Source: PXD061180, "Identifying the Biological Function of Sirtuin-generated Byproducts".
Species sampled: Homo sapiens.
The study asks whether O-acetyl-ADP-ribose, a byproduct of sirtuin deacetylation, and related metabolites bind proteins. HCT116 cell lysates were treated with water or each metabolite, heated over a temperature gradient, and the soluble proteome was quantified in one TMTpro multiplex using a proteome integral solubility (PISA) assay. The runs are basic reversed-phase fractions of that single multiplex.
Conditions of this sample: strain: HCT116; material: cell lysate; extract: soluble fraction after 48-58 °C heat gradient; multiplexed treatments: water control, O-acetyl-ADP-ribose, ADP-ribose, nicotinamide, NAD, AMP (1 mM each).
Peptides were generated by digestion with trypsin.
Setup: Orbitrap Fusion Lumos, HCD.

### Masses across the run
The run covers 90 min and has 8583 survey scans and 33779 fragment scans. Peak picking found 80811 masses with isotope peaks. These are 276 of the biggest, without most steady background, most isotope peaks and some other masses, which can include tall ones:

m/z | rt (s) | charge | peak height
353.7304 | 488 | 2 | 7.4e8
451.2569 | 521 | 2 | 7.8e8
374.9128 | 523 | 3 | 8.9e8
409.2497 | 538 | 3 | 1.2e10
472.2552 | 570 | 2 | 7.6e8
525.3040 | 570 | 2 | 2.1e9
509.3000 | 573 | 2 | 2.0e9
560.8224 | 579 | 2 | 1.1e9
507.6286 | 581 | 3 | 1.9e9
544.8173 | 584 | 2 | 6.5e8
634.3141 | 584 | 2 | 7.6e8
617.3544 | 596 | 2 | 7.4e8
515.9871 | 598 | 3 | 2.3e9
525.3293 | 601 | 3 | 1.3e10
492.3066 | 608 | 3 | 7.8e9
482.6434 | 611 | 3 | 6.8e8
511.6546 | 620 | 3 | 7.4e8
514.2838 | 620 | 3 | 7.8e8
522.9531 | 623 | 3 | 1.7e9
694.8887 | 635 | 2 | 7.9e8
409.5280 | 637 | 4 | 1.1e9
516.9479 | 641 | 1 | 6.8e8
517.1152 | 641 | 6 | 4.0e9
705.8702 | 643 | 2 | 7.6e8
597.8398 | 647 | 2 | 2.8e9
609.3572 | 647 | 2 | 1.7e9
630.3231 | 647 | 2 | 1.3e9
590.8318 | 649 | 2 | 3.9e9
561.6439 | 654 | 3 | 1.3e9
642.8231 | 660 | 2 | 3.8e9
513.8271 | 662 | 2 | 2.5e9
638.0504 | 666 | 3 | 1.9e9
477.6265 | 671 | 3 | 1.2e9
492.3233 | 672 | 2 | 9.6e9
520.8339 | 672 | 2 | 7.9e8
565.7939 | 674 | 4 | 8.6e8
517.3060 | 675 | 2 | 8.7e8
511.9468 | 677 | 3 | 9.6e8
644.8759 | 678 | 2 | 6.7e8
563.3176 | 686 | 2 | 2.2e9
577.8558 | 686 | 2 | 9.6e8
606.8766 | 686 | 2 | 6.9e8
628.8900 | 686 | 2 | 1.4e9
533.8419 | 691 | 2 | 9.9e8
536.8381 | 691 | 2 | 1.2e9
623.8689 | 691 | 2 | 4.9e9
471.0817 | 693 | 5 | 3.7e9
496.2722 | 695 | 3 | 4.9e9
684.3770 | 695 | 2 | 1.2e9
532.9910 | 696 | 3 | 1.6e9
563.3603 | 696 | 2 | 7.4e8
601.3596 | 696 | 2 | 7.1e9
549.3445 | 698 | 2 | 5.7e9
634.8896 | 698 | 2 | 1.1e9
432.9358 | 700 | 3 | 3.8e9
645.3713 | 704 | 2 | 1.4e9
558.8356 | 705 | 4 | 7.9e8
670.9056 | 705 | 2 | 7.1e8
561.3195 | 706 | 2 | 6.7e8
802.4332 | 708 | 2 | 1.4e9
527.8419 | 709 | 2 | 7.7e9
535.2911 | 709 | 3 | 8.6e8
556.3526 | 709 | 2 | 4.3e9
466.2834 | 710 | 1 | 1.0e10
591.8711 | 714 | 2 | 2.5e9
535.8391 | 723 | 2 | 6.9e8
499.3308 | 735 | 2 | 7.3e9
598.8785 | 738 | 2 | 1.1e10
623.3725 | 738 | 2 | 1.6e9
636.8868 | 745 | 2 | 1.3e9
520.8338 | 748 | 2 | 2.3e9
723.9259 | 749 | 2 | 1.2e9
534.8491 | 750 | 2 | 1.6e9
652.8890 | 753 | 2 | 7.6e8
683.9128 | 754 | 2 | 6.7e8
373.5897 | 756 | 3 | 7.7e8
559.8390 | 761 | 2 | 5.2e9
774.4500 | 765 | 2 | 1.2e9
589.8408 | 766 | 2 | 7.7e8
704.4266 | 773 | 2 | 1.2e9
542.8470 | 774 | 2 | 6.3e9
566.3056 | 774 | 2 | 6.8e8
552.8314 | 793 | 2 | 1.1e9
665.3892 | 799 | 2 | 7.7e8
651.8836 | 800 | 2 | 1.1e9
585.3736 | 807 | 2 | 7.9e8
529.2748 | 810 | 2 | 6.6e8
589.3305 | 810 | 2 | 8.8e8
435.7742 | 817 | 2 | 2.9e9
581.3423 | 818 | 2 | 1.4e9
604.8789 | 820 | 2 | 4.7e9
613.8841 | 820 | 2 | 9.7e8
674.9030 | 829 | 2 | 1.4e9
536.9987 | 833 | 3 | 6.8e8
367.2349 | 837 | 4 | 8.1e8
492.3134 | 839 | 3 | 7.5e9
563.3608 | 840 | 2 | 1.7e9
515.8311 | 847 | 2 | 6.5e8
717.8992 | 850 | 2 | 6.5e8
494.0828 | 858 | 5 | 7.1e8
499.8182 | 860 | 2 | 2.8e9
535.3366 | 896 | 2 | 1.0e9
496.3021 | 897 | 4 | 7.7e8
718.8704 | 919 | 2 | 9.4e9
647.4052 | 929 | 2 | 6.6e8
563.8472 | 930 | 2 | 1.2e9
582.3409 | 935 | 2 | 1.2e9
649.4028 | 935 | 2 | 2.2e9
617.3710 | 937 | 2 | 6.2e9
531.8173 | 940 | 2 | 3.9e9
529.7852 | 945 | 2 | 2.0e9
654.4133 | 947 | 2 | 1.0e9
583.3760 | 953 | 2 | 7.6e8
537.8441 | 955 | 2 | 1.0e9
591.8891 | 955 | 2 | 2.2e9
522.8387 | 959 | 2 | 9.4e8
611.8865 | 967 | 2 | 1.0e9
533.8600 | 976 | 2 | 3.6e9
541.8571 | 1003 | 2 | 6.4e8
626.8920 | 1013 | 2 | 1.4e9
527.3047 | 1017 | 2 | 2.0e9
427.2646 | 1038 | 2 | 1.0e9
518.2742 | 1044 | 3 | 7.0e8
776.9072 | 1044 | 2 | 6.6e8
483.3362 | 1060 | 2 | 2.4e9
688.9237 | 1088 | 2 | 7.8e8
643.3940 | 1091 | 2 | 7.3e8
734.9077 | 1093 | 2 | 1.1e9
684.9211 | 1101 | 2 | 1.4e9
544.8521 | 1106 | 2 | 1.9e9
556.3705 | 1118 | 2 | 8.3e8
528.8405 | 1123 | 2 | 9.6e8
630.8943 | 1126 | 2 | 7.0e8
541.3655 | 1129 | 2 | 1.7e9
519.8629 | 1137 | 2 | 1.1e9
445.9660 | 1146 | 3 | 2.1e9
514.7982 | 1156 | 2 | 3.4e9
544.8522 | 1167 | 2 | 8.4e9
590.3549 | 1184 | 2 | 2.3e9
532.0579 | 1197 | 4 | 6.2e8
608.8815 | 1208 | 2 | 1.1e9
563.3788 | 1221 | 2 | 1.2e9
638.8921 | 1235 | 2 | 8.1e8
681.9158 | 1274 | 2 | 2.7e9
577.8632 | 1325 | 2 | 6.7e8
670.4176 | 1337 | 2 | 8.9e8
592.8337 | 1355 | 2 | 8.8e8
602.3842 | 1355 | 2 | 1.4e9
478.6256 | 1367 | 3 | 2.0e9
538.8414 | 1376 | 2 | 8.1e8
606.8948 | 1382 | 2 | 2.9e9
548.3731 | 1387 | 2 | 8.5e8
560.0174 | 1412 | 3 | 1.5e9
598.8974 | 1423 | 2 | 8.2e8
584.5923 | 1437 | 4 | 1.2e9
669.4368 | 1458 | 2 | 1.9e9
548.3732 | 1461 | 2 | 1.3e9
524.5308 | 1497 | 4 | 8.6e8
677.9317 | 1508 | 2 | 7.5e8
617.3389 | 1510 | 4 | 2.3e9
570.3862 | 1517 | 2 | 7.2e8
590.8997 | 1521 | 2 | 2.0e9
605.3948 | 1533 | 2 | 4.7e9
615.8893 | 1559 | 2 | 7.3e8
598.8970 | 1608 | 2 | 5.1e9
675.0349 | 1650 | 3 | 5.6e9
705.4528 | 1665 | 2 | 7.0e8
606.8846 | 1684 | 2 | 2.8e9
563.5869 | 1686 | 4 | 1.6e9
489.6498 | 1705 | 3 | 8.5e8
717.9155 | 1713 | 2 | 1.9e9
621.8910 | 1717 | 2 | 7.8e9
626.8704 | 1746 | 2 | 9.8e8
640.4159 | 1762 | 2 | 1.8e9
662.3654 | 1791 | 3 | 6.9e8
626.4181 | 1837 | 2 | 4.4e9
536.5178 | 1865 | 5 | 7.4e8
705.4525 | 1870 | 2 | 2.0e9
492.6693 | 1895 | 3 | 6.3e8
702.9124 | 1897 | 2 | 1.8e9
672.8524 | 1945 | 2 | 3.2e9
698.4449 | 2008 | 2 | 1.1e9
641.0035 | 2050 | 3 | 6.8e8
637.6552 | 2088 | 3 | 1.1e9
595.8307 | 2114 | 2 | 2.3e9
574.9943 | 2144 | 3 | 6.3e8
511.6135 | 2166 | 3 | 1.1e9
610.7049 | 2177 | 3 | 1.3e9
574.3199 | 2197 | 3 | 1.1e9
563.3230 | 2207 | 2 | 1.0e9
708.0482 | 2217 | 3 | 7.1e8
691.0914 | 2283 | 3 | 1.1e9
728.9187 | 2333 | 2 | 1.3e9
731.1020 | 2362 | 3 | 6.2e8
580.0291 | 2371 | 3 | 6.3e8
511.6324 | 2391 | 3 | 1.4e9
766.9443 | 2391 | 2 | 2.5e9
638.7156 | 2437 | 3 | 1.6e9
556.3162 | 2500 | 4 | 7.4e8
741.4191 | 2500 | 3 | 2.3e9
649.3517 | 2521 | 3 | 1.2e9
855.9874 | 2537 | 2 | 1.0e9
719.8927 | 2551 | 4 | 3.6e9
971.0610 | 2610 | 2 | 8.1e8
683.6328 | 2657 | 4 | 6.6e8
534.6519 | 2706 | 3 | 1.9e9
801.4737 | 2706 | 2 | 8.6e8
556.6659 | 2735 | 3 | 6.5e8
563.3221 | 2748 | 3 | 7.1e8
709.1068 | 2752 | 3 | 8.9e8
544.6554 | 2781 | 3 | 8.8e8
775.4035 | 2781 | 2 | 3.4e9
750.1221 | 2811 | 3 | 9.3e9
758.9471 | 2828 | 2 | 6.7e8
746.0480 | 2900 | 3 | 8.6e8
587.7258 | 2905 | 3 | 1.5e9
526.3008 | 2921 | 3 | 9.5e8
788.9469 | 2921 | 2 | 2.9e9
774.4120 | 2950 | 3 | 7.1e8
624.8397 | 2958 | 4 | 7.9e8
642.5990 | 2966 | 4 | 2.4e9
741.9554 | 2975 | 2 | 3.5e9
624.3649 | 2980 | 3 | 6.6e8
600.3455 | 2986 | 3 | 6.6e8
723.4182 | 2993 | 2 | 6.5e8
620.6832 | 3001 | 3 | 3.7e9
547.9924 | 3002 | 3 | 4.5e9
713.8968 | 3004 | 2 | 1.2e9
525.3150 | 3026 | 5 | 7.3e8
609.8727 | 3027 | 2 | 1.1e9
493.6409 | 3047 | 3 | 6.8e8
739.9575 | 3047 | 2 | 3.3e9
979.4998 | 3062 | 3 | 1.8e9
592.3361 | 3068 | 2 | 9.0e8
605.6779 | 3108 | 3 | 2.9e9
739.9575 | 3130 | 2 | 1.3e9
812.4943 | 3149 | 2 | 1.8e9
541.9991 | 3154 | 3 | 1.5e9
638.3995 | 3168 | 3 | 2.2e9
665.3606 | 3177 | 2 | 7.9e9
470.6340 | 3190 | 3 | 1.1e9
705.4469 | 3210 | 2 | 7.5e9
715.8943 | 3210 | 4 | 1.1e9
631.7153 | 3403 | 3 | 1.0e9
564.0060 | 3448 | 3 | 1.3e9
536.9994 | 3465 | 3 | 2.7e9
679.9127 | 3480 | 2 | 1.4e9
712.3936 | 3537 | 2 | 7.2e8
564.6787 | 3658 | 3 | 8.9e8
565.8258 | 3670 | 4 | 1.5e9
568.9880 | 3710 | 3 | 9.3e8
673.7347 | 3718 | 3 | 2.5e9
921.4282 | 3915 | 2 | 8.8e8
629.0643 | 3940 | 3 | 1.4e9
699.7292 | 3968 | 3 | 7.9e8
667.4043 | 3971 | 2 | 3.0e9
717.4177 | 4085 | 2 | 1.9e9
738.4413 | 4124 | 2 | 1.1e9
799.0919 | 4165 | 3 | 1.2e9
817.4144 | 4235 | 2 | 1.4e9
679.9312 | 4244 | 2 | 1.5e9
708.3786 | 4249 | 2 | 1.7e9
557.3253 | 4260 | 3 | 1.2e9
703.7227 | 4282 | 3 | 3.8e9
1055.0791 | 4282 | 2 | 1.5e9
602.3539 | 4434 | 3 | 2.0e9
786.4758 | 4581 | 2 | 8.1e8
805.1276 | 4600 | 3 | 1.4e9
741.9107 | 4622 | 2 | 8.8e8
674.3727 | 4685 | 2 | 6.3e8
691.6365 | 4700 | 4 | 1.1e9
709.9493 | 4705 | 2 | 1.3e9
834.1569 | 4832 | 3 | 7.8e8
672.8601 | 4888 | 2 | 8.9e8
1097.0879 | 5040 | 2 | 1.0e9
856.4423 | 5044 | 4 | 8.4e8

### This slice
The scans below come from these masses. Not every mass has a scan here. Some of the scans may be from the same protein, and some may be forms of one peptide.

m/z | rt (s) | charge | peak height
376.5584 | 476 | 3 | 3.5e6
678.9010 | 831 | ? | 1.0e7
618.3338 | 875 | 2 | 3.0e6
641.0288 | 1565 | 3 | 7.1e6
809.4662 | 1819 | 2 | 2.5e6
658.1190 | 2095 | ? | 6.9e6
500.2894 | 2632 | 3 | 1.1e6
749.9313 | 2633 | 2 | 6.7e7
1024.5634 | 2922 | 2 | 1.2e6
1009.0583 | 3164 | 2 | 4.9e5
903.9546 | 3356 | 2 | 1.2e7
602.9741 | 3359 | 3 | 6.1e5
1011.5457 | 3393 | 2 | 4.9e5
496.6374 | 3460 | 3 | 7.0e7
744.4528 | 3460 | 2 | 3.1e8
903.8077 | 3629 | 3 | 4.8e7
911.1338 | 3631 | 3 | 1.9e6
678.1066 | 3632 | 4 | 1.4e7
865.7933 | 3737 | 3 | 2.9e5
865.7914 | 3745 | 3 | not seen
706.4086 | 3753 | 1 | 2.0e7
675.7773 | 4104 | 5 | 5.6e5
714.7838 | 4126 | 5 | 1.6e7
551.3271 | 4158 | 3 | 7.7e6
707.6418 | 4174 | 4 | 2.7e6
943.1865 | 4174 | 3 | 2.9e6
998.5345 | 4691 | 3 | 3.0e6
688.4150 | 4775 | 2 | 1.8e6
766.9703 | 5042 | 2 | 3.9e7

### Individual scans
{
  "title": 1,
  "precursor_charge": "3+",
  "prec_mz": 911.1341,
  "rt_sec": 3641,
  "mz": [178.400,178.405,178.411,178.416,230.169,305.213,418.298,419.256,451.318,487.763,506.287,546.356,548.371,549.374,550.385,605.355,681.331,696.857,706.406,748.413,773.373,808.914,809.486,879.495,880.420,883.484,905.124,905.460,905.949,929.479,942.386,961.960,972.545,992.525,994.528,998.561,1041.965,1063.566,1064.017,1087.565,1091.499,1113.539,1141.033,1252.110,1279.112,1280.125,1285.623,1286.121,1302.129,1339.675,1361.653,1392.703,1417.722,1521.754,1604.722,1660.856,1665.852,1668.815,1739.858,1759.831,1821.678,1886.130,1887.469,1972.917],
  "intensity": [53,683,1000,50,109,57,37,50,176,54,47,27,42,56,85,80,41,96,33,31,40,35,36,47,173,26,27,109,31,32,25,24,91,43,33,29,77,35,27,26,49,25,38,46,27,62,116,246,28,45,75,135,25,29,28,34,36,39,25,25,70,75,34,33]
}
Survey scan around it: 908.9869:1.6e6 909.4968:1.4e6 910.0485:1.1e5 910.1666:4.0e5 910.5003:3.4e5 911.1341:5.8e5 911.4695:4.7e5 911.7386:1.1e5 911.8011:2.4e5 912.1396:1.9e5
Marked peaks: no ion series assigned
Best match: unidentified

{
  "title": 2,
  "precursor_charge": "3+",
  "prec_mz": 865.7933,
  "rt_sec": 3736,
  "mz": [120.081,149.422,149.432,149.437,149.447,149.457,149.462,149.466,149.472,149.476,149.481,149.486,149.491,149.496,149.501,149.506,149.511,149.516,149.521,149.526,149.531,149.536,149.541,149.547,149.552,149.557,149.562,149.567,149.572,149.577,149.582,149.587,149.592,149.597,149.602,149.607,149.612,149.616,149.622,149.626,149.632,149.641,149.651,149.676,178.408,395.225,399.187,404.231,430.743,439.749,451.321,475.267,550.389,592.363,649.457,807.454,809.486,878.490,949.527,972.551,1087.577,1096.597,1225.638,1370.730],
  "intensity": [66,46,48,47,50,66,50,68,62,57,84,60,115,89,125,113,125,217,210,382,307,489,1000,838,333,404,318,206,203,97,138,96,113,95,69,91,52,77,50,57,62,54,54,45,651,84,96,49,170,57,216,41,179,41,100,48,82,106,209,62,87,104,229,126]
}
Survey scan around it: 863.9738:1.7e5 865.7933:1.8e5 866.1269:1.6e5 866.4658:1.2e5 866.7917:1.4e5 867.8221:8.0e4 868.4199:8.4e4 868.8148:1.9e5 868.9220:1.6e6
Marked peaks: 451.321 is y1, 550.389 is y2, 649.457 is y3, 809.486 is y4, 972.551 is y5, 1087.577 is y6, 1370.730 is y9, 592.363 is b3, 807.454 is b6, 878.490 is b7, 949.527 is b8, 1096.597 is b9, 1225.638 is b10, 120.081 is imm F
Best match: [TMTpro]-SVTGGTAAFEPSVDYC[Carbamidomethyl]VVK[TMTpro] [confident]
Source protein: Multifunctional protein CAD (CAD, P27708)

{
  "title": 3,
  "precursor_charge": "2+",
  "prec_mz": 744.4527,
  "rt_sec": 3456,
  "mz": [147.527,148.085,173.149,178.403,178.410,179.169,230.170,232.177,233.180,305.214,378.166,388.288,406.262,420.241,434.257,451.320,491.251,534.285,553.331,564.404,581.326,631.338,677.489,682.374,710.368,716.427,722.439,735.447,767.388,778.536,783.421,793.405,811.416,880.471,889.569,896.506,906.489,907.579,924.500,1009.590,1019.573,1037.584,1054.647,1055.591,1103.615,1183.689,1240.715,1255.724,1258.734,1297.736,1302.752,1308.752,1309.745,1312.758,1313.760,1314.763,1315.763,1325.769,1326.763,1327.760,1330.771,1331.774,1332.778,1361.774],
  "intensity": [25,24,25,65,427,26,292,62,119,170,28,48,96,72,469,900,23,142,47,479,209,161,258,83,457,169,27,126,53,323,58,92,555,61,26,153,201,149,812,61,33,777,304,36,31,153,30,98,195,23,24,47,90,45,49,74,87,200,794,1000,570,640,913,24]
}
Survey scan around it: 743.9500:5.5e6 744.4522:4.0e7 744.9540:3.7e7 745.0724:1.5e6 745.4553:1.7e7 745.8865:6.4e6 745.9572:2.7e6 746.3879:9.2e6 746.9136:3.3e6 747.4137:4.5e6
Marked peaks: 451.320 is y1, 564.404 is y2, 677.489 is y3, 778.536 is y4, 907.579 is y5, 1054.647 is y6, 434.257 is b1, 581.326 is b2, 710.368 is b3, 811.416 is b4, 924.500 is b5, 1037.584 is b6, 889.569 is y5-H2O, 793.405 is b4-H2O, 906.489 is b5-H2O, 1019.573 is b6-H2O, 406.262 is a1, 553.331 is a2, 682.374 is a3, 783.421 is a4, 896.506 is a5, 1009.590 is a6, 735.447 is precursor-H2O^2+, 378.166 is int. FET, 491.251 is int. FETL, 305.214 is intact tag
Best match: [TMTpro]-EFETLIK[TMTpro] [confident]
Source protein: Carboxypeptidase D (CPD, O75976)

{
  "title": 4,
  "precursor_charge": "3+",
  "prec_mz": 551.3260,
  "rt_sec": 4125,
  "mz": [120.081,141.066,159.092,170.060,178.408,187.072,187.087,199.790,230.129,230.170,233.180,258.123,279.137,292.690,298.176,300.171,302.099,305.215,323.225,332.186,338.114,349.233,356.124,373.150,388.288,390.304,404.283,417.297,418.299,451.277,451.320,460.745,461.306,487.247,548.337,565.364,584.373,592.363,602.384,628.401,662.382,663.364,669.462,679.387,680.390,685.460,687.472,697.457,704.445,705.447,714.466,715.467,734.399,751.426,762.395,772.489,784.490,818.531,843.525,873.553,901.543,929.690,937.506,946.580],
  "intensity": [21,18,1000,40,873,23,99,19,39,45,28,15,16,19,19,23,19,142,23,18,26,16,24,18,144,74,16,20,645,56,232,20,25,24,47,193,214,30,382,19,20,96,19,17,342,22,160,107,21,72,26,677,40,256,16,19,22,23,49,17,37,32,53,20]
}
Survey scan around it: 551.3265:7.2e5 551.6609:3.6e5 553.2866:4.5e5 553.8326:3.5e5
Marked peaks: 451.320 is y1, 565.364 is y2, 680.390 is y3, 751.426 is y4, 937.506 is y5, 418.299 is b1, 602.384 is b3, 715.467 is b4, 901.543 is b5, 548.337 is y2-NH3, 662.382 is y3-H2O, 663.364 is y3-NH3, 332.186 is y3-NH3^2+, 734.399 is y4-NH3, 460.745 is y5-NH3^2+, 584.373 is b3-H2O, 697.457 is b4-H2O, 390.304 is a1, 687.472 is a4, 873.553 is a5, 187.072 is int. AD, 230.129 is int. WA-CO, 258.123 is int. WA, 298.176 is int. PSL, 300.171 is int. LW, 373.150 is int. WAD, 159.092 is imm W, 305.215 is intact tag
Best match: [TMTpro]-LPSLWADNK[TMTpro] [confident]
Source protein: Carboxypeptidase D (CPD, O75976)

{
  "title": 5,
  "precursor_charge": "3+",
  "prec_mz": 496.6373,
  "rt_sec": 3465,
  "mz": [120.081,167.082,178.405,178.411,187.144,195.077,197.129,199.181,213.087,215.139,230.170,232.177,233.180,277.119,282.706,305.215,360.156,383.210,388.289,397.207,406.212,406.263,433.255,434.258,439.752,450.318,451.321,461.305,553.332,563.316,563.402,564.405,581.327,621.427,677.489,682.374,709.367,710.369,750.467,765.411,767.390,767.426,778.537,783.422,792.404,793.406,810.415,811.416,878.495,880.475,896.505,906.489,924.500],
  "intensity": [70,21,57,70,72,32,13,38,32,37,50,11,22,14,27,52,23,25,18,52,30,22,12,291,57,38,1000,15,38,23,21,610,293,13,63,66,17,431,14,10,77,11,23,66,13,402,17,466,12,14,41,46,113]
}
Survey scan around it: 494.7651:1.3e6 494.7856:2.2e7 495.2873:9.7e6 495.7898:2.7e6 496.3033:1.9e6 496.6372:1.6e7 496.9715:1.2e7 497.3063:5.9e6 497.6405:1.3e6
Same neutral mass as scan 3, at another charge and at about the same time. Shared peaks include scan 3's b2, b3, b4, b5, y1, y2, y3 and y4.
Marked peaks: 451.321 is y1, 564.405 is y2, 282.706 is y2^2+, 677.489 is y3, 778.537 is y4, 434.258 is b1, 581.327 is b2, 710.369 is b3, 811.416 is b4, 924.500 is b5, 563.316 is b2-H2O, 793.406 is b4-H2O, 906.489 is b5-H2O, 406.263 is a1, 553.332 is a2, 682.374 is a3, 783.422 is a4, 896.505 is a5, 187.144 is int. TL-CO, 197.129 is int. TL-H2O, 215.139 is int. TL, 277.119 is int. FE, 120.081 is imm F, 305.215 is intact tag
Best match: [TMTpro]-EFETLIK[TMTpro] [confident]
Source protein: Carboxypeptidase D (CPD, O75976)

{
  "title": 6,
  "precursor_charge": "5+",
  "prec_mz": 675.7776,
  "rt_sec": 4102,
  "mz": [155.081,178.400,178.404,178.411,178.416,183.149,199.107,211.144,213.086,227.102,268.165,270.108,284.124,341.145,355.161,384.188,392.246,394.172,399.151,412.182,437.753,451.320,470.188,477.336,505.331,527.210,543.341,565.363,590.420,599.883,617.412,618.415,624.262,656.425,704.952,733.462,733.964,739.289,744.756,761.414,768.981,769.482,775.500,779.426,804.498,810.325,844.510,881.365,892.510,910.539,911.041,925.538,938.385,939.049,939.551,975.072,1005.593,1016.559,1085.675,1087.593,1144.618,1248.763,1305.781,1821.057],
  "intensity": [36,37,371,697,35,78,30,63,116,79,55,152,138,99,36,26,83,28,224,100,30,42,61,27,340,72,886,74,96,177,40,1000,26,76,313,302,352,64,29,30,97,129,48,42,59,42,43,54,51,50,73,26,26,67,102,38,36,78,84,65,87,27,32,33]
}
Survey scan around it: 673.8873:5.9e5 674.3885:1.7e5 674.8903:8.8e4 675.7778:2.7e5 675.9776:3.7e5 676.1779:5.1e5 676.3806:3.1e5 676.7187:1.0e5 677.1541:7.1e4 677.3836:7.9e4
Marked peaks: 451.320 is y1, 775.500 is y4, 1085.675 is y7, 543.341 is y7^2+, 599.883 is y8^2+, 656.425 is y9^2+, 704.952 is y10^2+, 733.462 is y11^2+, 768.981 is y12^2+, 804.498 is y13^2+, 910.539 is y15^2+, 939.049 is y16^2+, 392.246 is b1, 505.331 is b2, 618.415 is b3, 844.510 is b5, 1016.559 is b7, 1087.593 is b8, 1144.618 is b9, 477.336 is a2, 590.420 is a3, 155.081 is int. GP, 183.149 is int. IP-CO, 199.107 is int. PE-CO, 211.144 is int. IP, 213.086 is int. PD, 227.102 is int. PE, 268.165 is int. GPL, 270.108 is int. GPD, 284.124 is int. PEG, 341.145 is int. DAGP, 355.161 is int. PDAA, 399.151 is int. PEGD, 412.182 is int. PDAAG, 470.188 is int. PEGDA, 527.210 is int. PEGDAG, 733.964 is y11^2+ 13C, 769.482 is y12^2+ 13C, 911.041 is y15^2+ 13C, 939.551 is y16^2+ 13C
Best match: [TMTpro]-SLIPEGDAGPDAAGPDAAGPLLPGRPQVK[TMTpro] [confident]
Source protein: Carboxypeptidase D (CPD, O75976)

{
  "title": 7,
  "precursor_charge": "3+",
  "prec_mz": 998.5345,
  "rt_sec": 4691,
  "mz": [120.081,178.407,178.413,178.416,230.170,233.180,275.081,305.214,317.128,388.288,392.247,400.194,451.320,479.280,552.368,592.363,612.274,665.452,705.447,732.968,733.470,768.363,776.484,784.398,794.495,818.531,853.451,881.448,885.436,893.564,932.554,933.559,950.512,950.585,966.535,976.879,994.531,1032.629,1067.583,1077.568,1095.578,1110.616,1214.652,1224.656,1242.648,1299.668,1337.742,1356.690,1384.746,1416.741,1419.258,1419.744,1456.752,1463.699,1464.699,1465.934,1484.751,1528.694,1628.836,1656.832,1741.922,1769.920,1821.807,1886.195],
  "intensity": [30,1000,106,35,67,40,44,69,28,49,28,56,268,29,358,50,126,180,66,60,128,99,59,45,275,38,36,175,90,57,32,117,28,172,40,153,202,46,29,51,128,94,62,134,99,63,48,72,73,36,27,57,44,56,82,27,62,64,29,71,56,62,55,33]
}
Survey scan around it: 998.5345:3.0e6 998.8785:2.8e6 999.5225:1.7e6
Marked peaks: 451.320 is y1, 552.368 is y2, 665.452 is y3, 794.495 is y4, 893.564 is y5, 950.585 is y6, 1110.616 is y7, 1224.656 is y8, 1337.742 is y9, 400.194 is b3, 612.274 is b5, 768.363 is b7, 881.448 is b8, 994.531 is b9, 1095.578 is b10, 1242.648 is b11, 1299.668 is b12, 1356.690 is b13, 1484.751 is b14, 1656.832 is b16, 1769.920 is b17, 776.484 is y4-H2O, 933.559 is y6-NH3, 1077.568 is b10-H2O, 784.398 is b15-H2O^2+, 853.451 is a8, 966.535 is a9, 1067.583 is a10, 1214.652 is a11, 1456.752 is a14, 1628.836 is a16, 1741.922 is a17, 275.081 is int. NC[Carbamidomethyl], 317.128 is int. C[Carbamidomethyl]GV, 120.081 is imm F, 305.214 is intact tag
Best match: NERPDGVLLTFGGQTALNC[Carbamidomethyl]GVELTK[TMTpro] [probable]
Source protein: Multifunctional protein CAD (CAD, P27708)

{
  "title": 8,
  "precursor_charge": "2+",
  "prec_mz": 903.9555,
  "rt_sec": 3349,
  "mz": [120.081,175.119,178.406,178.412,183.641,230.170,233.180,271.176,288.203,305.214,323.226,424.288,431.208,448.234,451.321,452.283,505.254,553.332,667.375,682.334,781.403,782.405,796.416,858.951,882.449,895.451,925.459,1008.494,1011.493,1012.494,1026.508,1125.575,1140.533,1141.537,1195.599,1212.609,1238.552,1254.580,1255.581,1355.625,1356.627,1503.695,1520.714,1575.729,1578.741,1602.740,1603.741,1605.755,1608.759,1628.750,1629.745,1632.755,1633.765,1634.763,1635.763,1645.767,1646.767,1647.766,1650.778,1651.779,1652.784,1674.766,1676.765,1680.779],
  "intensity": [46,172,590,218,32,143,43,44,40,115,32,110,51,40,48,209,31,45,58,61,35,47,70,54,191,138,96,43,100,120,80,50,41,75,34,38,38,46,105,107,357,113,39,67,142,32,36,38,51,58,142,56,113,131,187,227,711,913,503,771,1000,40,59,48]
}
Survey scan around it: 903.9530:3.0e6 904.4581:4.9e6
Marked peaks: 175.119 is y1, 288.203 is y2, 448.234 is y3, 682.334 is y5, 781.403 is y6, 882.449 is y7, 1011.493 is y8, 1140.533 is y9, 1254.580 is y10, 1355.625 is y11, 452.283 is b1, 553.332 is b2, 667.375 is b3, 796.416 is b4, 925.459 is b5, 1026.508 is b6, 1125.575 is b7, 1212.609 is b8, 271.176 is y2-NH3, 431.208 is y3-NH3, 1008.494 is b6-H2O, 424.288 is a1, 120.081 is imm F, 305.214 is intact tag, 1012.494 is y8 13C
Best match: [TMTpro]-FTNEETVSFC[Carbamidomethyl]LR [confident]
Source protein: CYFIP-related Rac1 interactor B (CYRIB, Q9NUQ9)

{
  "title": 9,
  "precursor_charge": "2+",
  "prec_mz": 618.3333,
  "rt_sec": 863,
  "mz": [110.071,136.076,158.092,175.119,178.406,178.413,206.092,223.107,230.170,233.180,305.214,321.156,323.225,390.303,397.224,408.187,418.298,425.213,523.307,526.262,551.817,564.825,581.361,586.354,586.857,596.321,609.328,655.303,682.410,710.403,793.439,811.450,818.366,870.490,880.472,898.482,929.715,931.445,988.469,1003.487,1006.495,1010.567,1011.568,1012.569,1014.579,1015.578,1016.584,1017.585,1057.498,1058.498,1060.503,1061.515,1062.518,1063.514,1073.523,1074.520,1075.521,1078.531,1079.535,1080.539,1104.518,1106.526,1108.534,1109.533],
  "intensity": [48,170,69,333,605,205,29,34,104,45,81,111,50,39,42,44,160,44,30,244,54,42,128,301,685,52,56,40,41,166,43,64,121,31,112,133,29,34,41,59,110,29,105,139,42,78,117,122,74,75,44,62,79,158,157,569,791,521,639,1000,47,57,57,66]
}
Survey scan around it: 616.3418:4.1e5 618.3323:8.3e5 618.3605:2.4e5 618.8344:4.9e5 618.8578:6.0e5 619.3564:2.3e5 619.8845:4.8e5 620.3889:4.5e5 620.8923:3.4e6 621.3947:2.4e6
Marked peaks: 175.119 is y1, 425.213 is y3, 526.262 is y4, 655.303 is y5, 818.366 is y6, 418.298 is b1, 581.361 is b2, 710.403 is b3, 811.450 is b4, 898.482 is b5, 158.092 is y1-NH3, 321.156 is y2-NH3, 408.187 is y3-NH3, 793.439 is b4-H2O, 880.472 is b5-H2O, 390.303 is a1, 682.410 is a3, 870.490 is a5, 609.328 is precursor-H2O^2+, 136.076 is imm Y, 305.214 is intact tag
Best match: [TMTpro]-LYETSYR [confident]
Source protein: General transcription factor 3C polypeptide 4 (GTF3C4, Q9UKN8)

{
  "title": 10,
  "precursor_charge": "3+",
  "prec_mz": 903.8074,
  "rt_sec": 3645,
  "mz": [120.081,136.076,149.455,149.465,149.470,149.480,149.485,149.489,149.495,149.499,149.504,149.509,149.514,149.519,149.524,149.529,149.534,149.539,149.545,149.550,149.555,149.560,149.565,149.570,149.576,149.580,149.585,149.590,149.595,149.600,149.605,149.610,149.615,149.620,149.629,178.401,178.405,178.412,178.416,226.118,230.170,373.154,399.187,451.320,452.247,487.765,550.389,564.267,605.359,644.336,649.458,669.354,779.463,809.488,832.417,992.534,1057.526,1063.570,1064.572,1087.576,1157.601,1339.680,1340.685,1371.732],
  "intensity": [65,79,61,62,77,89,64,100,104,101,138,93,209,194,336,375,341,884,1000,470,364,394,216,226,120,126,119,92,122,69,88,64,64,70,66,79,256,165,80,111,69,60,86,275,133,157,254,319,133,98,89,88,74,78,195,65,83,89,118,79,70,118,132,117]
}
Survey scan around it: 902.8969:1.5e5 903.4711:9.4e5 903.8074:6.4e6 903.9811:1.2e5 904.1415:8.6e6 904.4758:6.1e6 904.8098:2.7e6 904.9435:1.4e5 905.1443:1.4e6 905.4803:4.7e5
Relative to scan 2, the neutral mass is about 114.04 Da heavier. Recurring here: that scan's y1, y2, y3, y4 and y6. Shifted by that mass: that scan's b7 to 992.534 (b8 here), b8 to 1063.570 (b9 here), b10 to 1339.680 (b11 here).
Marked peaks: 451.320 is y1, 550.389 is y2, 649.458 is y3, 809.488 is y4, 1087.576 is y6, 605.359 is b3, 992.534 is b8, 1063.570 is b9, 1339.680 is b11, 120.081 is imm F, 136.076 is imm Y, 1340.685 is b11 13C
Best match: [TMTpro]-NSVTGGTAAFEPSVDYC[Carbamidomethyl]VVK[TMTpro] [probable]
Source protein: Multifunctional protein CAD (CAD, P27708)

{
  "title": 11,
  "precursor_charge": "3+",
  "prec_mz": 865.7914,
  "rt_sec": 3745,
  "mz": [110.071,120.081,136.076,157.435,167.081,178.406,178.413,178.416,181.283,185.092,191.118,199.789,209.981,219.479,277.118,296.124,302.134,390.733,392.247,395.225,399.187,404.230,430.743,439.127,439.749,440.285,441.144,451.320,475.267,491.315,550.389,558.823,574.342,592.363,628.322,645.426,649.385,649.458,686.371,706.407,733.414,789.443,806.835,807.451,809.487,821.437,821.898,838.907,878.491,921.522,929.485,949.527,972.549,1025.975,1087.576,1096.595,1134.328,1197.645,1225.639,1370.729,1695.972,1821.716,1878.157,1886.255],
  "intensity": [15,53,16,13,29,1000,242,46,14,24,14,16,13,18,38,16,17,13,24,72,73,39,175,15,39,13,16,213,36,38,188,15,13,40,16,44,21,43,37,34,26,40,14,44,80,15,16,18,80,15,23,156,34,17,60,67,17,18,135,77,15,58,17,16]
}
Same precursor as scan 2 and at about the same time. Recurring here: scan 2's b10, y1, y2, y3, y4, y5, y6 and y9.
Marked peaks: 451.320 is y1, 550.389 is y2, 649.458 is y3, 809.487 is y4, 972.549 is y5, 1087.576 is y6, 1370.729 is y9, 392.247 is b1, 491.315 is b2, 592.363 is b3, 649.385 is b4, 706.407 is b5, 807.451 is b6, 878.491 is b7, 949.527 is b8, 1096.595 is b9, 1225.639 is b10, 789.443 is b6-H2O, 1197.645 is a10, 302.134 is int. SVD, 399.187 is int. PSVD, 439.127 is int. DYC[Carbamidomethyl], 120.081 is imm F, 136.076 is imm Y
Best match: [TMTpro]-SVTGGTAAFEPSVDYC[Carbamidomethyl]VVK[TMTpro] [confident]
Source protein: Multifunctional protein CAD (CAD, P27708)

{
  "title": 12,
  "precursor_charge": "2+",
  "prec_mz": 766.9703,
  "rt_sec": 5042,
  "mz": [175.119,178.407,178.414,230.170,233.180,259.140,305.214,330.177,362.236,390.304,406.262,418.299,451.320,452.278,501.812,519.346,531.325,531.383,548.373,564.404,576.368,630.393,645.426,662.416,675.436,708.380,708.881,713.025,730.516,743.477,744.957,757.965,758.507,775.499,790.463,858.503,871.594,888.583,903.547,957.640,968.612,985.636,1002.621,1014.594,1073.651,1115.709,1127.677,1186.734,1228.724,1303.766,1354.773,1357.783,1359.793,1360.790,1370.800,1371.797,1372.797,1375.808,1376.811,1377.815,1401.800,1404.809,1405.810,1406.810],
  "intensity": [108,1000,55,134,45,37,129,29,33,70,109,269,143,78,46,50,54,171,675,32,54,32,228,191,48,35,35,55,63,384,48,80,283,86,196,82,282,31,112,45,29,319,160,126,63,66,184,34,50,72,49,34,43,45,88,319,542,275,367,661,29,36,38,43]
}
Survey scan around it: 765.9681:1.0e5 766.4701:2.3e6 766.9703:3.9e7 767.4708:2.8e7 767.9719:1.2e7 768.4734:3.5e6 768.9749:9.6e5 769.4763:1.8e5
Marked peaks: 175.119 is y1, 531.325 is y5, 630.393 is y6, 743.477 is y7, 858.503 is y8, 1014.594 is y10, 1127.677 is y11, 406.262 is b1, 519.346 is b2, 576.368 is b3, 675.436 is b4, 790.463 is b5, 903.547 is b6, 1002.621 is b7, 1073.651 is b8, 1186.734 is b9, 259.140 is y2-NH3, 330.177 is y3-NH3, 548.373 is a3, 757.965 is precursor-H2O^2+, 305.214 is intact tag
Best match: [TMTpro]-TLGVDLVALATR [confident]
Source protein: Multifunctional protein CAD (CAD, P27708)

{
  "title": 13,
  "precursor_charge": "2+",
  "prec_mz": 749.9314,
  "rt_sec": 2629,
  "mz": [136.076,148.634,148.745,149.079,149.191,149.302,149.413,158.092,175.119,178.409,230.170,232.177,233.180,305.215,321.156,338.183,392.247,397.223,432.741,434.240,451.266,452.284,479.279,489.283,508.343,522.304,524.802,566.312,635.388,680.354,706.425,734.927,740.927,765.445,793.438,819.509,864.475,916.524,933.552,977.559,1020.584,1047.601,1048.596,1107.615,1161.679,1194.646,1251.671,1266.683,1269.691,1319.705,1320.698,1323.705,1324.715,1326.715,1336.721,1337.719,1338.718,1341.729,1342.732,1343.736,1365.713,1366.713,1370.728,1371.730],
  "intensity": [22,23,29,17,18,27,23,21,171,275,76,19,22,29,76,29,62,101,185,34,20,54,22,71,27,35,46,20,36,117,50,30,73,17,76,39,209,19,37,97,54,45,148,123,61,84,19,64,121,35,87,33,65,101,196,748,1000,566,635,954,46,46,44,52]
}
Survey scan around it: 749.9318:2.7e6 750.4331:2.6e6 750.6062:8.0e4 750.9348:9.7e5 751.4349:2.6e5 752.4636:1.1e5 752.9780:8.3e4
Marked peaks: 175.119 is y1, 338.183 is y2, 451.266 is y3, 522.304 is y4, 635.388 is y5, 706.425 is y6, 819.509 is y7, 933.552 is y8, 1020.584 is y9, 1107.615 is y10, 392.247 is b1, 479.279 is b2, 566.312 is b3, 680.354 is b4, 793.438 is b5, 864.475 is b6, 977.559 is b7, 1048.596 is b8, 1161.679 is b9, 158.092 is y1-NH3, 321.156 is y2-NH3, 434.240 is y3-NH3, 916.524 is y8-NH3, 765.445 is a5, 740.927 is precursor-H2O^2+, 136.076 is imm Y, 305.215 is intact tag
Best match: [TMTpro]-SSSNLALALYR [confident]
Source protein: Carboxypeptidase D (CPD, O75976)

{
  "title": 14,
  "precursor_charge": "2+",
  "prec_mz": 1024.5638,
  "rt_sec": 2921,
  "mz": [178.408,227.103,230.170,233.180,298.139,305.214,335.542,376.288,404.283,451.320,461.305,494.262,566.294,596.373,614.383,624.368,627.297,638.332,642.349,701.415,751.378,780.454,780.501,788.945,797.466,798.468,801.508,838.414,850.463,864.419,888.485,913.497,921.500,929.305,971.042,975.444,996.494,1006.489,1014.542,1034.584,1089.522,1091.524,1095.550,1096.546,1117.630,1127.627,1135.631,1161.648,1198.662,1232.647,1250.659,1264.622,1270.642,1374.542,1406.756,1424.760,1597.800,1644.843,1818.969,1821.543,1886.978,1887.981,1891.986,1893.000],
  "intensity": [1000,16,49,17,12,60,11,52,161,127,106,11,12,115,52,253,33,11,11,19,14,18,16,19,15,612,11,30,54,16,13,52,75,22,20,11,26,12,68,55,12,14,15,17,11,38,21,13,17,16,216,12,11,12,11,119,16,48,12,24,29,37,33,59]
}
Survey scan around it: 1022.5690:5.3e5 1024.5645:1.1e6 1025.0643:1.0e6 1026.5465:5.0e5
Marked peaks: 451.320 is y1, 614.383 is y2, 701.415 is y3, 798.468 is y4, 913.497 is y5, 1014.542 is y6, 1127.627 is y7, 1198.662 is y8, 1424.760 is y10, 1644.843 is y12, 404.283 is b1, 461.305 is b2, 624.368 is b3, 850.463 is b5, 921.500 is b6, 1034.584 is b7, 1135.631 is b8, 1250.659 is b9, 1597.800 is b12, 780.454 is y4-H2O, 1406.756 is y10-H2O, 1117.630 is b8-H2O, 1232.647 is b9-H2O, 376.288 is a1, 596.373 is a3, 227.103 is int. PE, 298.139 is int. PEA, 627.297 is int. PEALTD, 305.214 is intact tag
Best match: [TMTpro]-VGYPEALTDPSYK[TMTpro] [confident]
Source protein: Multifunctional protein CAD (CAD, P27708)

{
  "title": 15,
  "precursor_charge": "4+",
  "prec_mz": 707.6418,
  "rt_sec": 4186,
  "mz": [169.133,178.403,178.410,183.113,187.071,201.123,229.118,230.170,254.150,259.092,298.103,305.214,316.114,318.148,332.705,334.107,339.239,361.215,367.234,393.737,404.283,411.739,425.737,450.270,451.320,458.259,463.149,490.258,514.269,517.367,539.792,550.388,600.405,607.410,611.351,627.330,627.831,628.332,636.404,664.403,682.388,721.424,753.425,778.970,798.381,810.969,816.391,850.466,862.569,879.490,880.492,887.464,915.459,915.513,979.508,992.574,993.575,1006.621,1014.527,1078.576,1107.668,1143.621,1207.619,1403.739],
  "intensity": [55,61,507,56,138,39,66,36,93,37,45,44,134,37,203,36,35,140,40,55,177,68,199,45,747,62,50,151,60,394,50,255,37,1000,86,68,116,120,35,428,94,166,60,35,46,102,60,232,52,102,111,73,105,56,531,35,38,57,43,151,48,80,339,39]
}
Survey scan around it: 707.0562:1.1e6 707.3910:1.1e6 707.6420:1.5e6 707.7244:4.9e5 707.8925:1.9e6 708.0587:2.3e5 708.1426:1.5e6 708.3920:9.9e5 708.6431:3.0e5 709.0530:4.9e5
Marked peaks: 451.320 is y1, 550.388 is y2, 607.410 is y3, 862.569 is y6, 1006.621 is y8, 1107.668 is y9, 810.969 is y14^2+, 404.283 is b1, 517.367 is b2, 664.403 is b3, 721.424 is b4, 850.466 is b5, 979.508 is b6, 1078.576 is b7, 1207.619 is b8, 1403.739 is b10, 778.970 is y14-CH4SO^2+, 600.405 is b3-CH4SO, 915.513 is b6-CH4SO, 1143.621 is b8-CH4SO, 636.404 is a3, 187.071 is int. GE, 201.123 is int. EV-CO, 229.118 is int. EV, 254.150 is int. PVG, 259.092 is int. EE, 298.103 is int. GEE-H2O, 316.114 is int. GEE, 318.148 is int. IM[Oxidation]G, 334.107 is int. M[Oxidation]GE, 367.234 is int. PVGL, 463.149 is int. M[Oxidation]GEE, 514.269 is int. PVGLM[Oxidation], 305.214 is intact tag
Best match: [TMTpro]-VIM[Oxidation]GEEVEPVGLM[Oxidation]TGSGVVGVK[TMTpro] [confident]
Source protein: Multifunctional protein CAD (CAD, P27708)

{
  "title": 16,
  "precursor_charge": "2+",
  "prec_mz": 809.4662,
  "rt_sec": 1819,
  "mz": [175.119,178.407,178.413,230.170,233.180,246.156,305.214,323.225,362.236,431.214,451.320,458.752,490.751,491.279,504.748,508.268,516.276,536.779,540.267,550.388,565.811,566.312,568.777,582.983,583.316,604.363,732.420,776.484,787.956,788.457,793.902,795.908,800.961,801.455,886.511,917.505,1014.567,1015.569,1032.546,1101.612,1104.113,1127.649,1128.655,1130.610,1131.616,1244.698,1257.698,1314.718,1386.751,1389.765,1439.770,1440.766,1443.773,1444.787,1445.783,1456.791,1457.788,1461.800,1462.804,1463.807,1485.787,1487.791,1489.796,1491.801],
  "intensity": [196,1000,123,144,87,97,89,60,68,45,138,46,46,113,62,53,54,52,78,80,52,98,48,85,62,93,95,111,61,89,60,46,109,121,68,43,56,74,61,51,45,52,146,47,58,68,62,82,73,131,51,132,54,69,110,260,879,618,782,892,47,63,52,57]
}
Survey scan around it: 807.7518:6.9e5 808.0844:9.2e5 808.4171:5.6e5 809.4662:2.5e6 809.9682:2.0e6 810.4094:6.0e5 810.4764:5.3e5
Marked peaks: 175.119 is y1, 886.511 is y8, 1014.567 is y9, 1127.649 is y10, 362.236 is b1, 491.279 is b2, 604.363 is b3, 732.420 is b4, 917.505 is b6, 1130.610 is b8, 305.214 is intact tag, 1131.616 is b8 13C
Best match: [TMTpro]-GELQGQNVLTVR [probable]
Source protein: Spermatogenesis-associated protein 20 (SPATA20, Q8TB22)

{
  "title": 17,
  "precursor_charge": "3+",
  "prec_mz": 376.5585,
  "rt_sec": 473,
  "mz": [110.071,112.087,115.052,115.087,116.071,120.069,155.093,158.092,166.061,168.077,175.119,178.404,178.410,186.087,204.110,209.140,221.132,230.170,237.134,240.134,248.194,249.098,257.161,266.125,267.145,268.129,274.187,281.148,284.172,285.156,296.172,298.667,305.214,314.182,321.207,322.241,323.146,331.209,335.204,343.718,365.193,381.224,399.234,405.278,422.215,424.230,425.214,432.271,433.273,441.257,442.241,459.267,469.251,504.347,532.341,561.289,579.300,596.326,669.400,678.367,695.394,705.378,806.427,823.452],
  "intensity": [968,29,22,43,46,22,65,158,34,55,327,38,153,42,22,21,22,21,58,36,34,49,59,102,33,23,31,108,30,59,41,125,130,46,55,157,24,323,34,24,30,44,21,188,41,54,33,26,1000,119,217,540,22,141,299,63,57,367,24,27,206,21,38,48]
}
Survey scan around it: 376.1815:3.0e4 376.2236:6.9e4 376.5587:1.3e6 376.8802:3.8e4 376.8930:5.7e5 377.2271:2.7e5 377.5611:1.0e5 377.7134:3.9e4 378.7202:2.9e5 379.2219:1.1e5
Marked peaks: 175.119 is y1, 274.187 is y2, 331.209 is y3, 459.267 is y4, 596.326 is y5, 298.667 is y5^2+, 695.394 is y6, 433.273 is b1, 532.341 is b2, 669.400 is b3, 335.204 is b3^2+, 399.234 is b4^2+, 158.092 is y1-NH3, 257.161 is y2-NH3, 314.182 is y3-NH3, 441.257 is y4-H2O, 442.241 is y4-NH3, 579.300 is y5-NH3, 678.367 is y6-NH3, 405.278 is a1, 504.347 is a2, 186.087 is int. QG, 209.140 is int. VH-CO, 237.134 is int. VH, 266.125 is int. HQ, 285.156 is int. QGV, 323.146 is int. HQG, 365.193 is int. VHQ, 422.215 is int. VHQG, 110.071 is imm H, 112.087 is imm R-NH3, 305.214 is intact tag
Best match: [TMTpro]-QVHQGVR [confident]
Source protein: Carboxypeptidase D (CPD, O75976)

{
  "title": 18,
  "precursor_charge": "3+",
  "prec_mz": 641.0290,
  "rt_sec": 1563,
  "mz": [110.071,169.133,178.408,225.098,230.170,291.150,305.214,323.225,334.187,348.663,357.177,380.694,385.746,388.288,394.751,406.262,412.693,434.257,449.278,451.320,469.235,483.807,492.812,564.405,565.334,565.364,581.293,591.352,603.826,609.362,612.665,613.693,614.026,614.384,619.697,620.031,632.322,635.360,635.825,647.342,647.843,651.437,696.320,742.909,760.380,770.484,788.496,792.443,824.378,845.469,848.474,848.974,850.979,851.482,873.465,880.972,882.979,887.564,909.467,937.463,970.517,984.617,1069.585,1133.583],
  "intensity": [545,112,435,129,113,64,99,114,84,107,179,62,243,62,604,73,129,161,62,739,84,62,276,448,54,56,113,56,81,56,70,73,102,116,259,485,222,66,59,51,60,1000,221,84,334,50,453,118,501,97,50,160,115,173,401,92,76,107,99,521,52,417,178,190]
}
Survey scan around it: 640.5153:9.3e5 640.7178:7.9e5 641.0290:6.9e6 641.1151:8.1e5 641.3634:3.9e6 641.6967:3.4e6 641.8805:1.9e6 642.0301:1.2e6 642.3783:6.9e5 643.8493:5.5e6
Marked peaks: 451.320 is y1, 564.405 is y2, 651.437 is y3, 788.496 is y4, 394.751 is y4^2+, 887.564 is y5, 984.617 is y6, 492.812 is y6^2+, 434.257 is b1, 581.293 is b2, 696.320 is b3, 824.378 is b4, 937.463 is b5, 1133.583 is b7, 635.825 is b8^2+, 770.484 is y4-H2O, 385.746 is y4-H2O^2+, 483.807 is y6-H2O^2+, 632.322 is b3-CH4SO, 760.380 is b4-CH4SO, 873.465 is b5-CH4SO, 970.517 is b6-CH4SO, 1069.585 is b7-CH4SO, 406.262 is a1, 909.467 is a5, 619.697 is precursor-CH4SO^3+, 635.360 is precursor-NH3^3+, 225.098 is int. HS, 334.187 is int. PVH, 357.177 is int. DQL, 110.071 is imm H, 305.214 is intact tag, 620.031 is precursor-CH4SO^3+ 13C
Best match: [TMTpro]-EM[Oxidation]DQLPVHSIK[TMTpro] [confident]
Source protein: General transcription factor 3C polypeptide 4 (GTF3C4, Q9UKN8)

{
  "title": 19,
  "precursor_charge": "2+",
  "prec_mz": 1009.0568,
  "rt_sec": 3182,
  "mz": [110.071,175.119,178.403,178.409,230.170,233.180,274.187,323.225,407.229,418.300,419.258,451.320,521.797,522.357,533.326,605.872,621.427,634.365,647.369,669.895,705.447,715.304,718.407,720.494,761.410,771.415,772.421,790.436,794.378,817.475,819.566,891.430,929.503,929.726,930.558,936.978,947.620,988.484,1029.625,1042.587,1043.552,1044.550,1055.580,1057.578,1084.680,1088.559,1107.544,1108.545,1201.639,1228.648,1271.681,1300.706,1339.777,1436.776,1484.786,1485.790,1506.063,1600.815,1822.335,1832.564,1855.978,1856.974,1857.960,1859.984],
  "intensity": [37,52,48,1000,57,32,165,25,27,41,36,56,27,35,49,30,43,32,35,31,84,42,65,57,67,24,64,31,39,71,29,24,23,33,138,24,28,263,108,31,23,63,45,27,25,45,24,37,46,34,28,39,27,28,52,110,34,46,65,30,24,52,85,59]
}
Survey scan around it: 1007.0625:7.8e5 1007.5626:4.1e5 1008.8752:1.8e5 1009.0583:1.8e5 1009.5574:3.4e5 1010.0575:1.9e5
Marked peaks: 175.119 is y1, 274.187 is y2, 794.378 is y7, 891.430 is y8, 988.484 is y9, 1484.786 is y14, 418.300 is b1, 533.326 is b2, 718.407 is b4, 817.475 is b5, 930.558 is b6, 1029.625 is b7
Best match: [TMTpro]-IDGQVLVPPGYGQDVR [confident]
Source protein: Multifunctional protein CAD (CAD, P27708)

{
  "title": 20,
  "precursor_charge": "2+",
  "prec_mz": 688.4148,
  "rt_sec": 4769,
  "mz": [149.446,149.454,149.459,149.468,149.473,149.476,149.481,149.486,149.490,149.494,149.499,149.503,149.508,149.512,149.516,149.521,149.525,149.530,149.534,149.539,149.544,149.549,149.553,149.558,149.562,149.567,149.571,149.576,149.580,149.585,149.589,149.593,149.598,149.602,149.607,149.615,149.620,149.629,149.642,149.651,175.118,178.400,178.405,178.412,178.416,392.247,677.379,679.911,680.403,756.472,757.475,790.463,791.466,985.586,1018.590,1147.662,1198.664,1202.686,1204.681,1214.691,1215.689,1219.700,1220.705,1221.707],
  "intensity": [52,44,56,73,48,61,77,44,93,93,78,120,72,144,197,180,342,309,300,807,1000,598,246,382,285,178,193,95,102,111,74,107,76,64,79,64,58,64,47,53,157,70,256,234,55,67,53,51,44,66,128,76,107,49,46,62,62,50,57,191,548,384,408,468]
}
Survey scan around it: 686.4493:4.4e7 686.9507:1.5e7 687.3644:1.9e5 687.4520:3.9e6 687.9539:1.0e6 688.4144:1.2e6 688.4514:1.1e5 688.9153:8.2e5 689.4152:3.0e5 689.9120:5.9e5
Marked peaks: 175.118 is y1, 756.472 is y7, 392.247 is b1, 677.379 is b4, 790.463 is b5
Best match: [TMTpro]-SVEGLLNALR [likely]
Source protein: CYFIP-related Rac1 interactor B (CYRIB, Q9NUQ9) (or a close relative), if the peptide is right

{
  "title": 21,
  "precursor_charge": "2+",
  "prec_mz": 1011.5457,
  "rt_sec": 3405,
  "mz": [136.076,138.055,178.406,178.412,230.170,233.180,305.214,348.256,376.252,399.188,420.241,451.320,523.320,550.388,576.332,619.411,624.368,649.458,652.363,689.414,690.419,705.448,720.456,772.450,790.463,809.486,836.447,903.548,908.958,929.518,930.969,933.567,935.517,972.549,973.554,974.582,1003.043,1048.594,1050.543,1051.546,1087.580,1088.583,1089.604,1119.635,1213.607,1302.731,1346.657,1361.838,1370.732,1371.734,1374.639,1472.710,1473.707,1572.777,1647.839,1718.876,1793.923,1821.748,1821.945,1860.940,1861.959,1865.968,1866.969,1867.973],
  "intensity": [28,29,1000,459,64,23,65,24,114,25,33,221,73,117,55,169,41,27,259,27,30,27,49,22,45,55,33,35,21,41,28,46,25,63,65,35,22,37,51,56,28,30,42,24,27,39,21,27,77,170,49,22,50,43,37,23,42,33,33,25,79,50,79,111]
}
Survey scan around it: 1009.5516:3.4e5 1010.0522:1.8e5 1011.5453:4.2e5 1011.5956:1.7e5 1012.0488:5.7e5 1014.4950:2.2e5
Against scan 11, this peptide measures about 573.28 Da lighter. The peaks in common include scan 11's y1, y2, y3, y4, y5, y6 and y9. Shifted by that mass: scan 11's b8 to 376.252 (b1 here), b9 to 523.320 (b2 here), b10 to 652.363 (b3 here).
Marked peaks: 451.320 is y1, 550.388 is y2, 649.458 is y3, 809.486 is y4, 972.549 is y5, 1087.580 is y6, 1370.732 is y9, 376.252 is b1, 523.320 is b2, 652.363 is b3, 836.447 is b5, 935.517 is b6, 1050.543 is b7, 1213.607 is b8, 1472.710 is b10, 348.256 is a1, 624.368 is a3, 1003.043 is precursor-NH3^2+, 399.188 is int. PSVD, 136.076 is imm Y, 305.214 is intact tag, 973.554 is y5 13C, 1051.546 is b7 13C, 1088.583 is y6 13C
Best match: [TMTpro]-AFEPSVDYC[Carbamidomethyl]VVK[TMTpro] [confident]
Source protein: Multifunctional protein CAD (CAD, P27708)

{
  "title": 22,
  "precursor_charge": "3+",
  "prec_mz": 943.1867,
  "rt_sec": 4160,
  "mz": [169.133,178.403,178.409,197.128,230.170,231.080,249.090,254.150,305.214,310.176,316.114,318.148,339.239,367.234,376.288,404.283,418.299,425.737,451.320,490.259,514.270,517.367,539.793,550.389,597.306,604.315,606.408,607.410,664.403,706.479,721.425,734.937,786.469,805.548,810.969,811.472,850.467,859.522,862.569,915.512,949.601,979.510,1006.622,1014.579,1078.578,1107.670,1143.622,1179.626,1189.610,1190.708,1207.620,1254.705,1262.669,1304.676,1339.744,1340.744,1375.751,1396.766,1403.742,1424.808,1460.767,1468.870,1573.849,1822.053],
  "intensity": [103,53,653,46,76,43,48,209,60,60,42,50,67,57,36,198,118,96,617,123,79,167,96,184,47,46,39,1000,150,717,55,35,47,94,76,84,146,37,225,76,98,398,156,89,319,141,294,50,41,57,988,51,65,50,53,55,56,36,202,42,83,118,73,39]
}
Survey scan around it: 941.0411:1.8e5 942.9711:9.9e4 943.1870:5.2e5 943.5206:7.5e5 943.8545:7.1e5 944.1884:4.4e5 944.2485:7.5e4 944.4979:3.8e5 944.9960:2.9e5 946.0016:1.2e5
The same neutral mass as scan 15, at another charge and at about the same time. Shared peaks include scan 15's b10, y1, y2, y3, y6, y8, y9 and y14^2+.
Marked peaks: 451.320 is y1, 550.389 is y2, 607.410 is y3, 706.479 is y4, 805.548 is y5, 862.569 is y6, 949.601 is y7, 1006.622 is y8, 1107.670 is y9, 1254.705 is y10, 1424.808 is y12, 810.969 is y14^2+, 404.283 is b1, 517.367 is b2, 664.403 is b3, 721.425 is b4, 850.467 is b5, 979.510 is b6, 1078.578 is b7, 1207.620 is b8, 1304.676 is b9, 1403.742 is b10, 1460.767 is b11, 1573.849 is b12, 1190.708 is y10-CH4SO, 786.469 is b5-CH4SO, 915.512 is b6-CH4SO, 1014.579 is b7-CH4SO, 1143.622 is b8-CH4SO, 1189.610 is b8-H2O, 1339.744 is b10-CH4SO, 1396.766 is b11-CH4SO, 376.288 is a1, 1179.626 is a8, 1375.751 is a10, 169.133 is int. PV-CO, 197.128 is int. PV, 231.080 is int. M[Oxidation]T-H2O, 249.090 is int. M[Oxidation]T, 254.150 is int. PVG, 316.114 is int. GEE, 318.148 is int. IM[Oxidation]G, 367.234 is int. PVGL, 514.270 is int. PVGLM[Oxidation], 305.214 is intact tag, 811.472 is y14^2+ 13C, 1340.744 is b10-CH4SO 13C
Best match: [TMTpro]-VIM[Oxidation]GEEVEPVGLM[Oxidation]TGSGVVGVK[TMTpro] [confident]
Source protein: Multifunctional protein CAD (CAD, P27708)

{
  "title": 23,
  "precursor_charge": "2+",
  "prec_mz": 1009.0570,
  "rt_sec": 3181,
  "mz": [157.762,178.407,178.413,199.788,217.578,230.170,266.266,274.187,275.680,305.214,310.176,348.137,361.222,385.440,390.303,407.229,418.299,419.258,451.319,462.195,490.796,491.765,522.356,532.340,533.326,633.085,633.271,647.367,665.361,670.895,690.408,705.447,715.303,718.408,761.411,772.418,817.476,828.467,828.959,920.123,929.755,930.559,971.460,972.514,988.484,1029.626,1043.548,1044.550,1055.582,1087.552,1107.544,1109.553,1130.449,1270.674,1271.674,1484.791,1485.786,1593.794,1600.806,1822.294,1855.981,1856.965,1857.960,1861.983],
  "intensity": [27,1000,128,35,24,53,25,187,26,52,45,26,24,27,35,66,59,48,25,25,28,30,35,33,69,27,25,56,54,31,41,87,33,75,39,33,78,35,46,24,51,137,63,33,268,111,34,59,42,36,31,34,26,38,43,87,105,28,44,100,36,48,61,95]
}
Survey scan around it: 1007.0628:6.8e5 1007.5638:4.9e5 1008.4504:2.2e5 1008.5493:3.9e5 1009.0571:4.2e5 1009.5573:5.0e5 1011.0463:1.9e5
Same precursor as scan 19 and at about the same time. Shared peaks include that scan's b2, b4, b5, b6, b7, y2, y9 and y14.
Marked peaks: 274.187 is y2, 988.484 is y9, 1087.552 is y10, 1484.791 is y14, 418.299 is b1, 533.326 is b2, 718.408 is b4, 817.476 is b5, 930.559 is b6, 1029.626 is b7, 971.460 is y9-NH3, 390.303 is a1, 690.408 is a4, 305.214 is intact tag, 1485.786 is y14 13C
Best match: [TMTpro]-IDGQVLVPPGYGQDVR [probable]
Source protein: Multifunctional protein CAD (CAD, P27708)

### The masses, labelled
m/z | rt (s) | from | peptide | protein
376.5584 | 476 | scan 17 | [TMTpro]-QVHQGVR | CPD
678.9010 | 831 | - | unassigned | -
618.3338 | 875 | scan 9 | [TMTpro]-LYETSYR | GTF3C4
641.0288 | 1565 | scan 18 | [TMTpro]-EM[Oxidation]DQLPVHSIK[TMTpro] | GTF3C4
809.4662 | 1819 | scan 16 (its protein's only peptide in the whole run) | [TMTpro]-GELQGQNVLTVR | SPATA20 (rests on one peptide)
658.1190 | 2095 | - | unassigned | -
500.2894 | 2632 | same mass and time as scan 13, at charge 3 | [TMTpro]-SSSNLALALYR | CPD
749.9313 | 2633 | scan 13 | [TMTpro]-SSSNLALALYR | CPD
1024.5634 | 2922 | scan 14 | [TMTpro]-VGYPEALTDPSYK[TMTpro] | CAD
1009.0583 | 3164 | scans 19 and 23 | [TMTpro]-IDGQVLVPPGYGQDVR | CAD
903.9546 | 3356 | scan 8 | [TMTpro]-FTNEETVSFC[Carbamidomethyl]LR | CYRIB
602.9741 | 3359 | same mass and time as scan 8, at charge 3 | [TMTpro]-FTNEETVSFC[Carbamidomethyl]LR | CYRIB
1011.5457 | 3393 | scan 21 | [TMTpro]-AFEPSVDYC[Carbamidomethyl]VVK[TMTpro] | CAD
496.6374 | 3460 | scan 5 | [TMTpro]-EFETLIK[TMTpro] | CPD
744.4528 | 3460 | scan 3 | [TMTpro]-EFETLIK[TMTpro] | CPD
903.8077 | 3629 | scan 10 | [TMTpro]-NSVTGGTAAFEPSVDYC[Carbamidomethyl]VVK[TMTpro] | CAD
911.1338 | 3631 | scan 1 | unassigned | -
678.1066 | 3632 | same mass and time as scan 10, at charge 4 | [TMTpro]-NSVTGGTAAFEPSVDYC[Carbamidomethyl]VVK[TMTpro] | CAD
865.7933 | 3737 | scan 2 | [TMTpro]-SVTGGTAAFEPSVDYC[Carbamidomethyl]VVK[TMTpro] | CAD
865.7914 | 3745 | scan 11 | [TMTpro]-SVTGGTAAFEPSVDYC[Carbamidomethyl]VVK[TMTpro] | CAD
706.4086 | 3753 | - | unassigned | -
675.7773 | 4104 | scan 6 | [TMTpro]-SLIPEGDAGPDAAGPDAAGPLLPGRPQVK[TMTpro] | CPD
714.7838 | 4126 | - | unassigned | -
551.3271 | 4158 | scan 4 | [TMTpro]-LPSLWADNK[TMTpro] | CPD
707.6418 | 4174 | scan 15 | [TMTpro]-VIM[Oxidation]GEEVEPVGLM[Oxidation]TGSGVVGVK[TMTpro] | CAD
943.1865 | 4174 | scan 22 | [TMTpro]-VIM[Oxidation]GEEVEPVGLM[Oxidation]TGSGVVGVK[TMTpro] | CAD
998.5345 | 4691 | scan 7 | NERPDGVLLTFGGQTALNC[Carbamidomethyl]GVELTK[TMTpro] | CAD
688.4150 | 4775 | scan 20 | [TMTpro]-SVEGLLNALR (uncertain) | CYRIB (or a close relative), if the peptide is right
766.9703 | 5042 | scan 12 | [TMTpro]-TLGVDLVALATR | CAD

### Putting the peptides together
- Scans 2, 7, 10, 11, 12, 14, 15, 19, 21, 22 and 23: 8 peptides of Multifunctional protein CAD (CAD, P27708). These scans cover residues 34-46, 466-490, 720-739, 1229-1262 and 1795-1810 of its 2225 residues.
- Scans 3, 4, 5, 6, 13 and 17: 5 peptides of Carboxypeptidase D (CPD, O75976). These scans cover residues 105-133, 791-797, 901-907, 922-932 and 1193-1201 of its 1380 residues.
- Scans 9 and 18: 2 peptides of General transcription factor 3C polypeptide 4 (GTF3C4, Q9UKN8). These scans cover residues 216-222 and 365-375 of its 822 residues.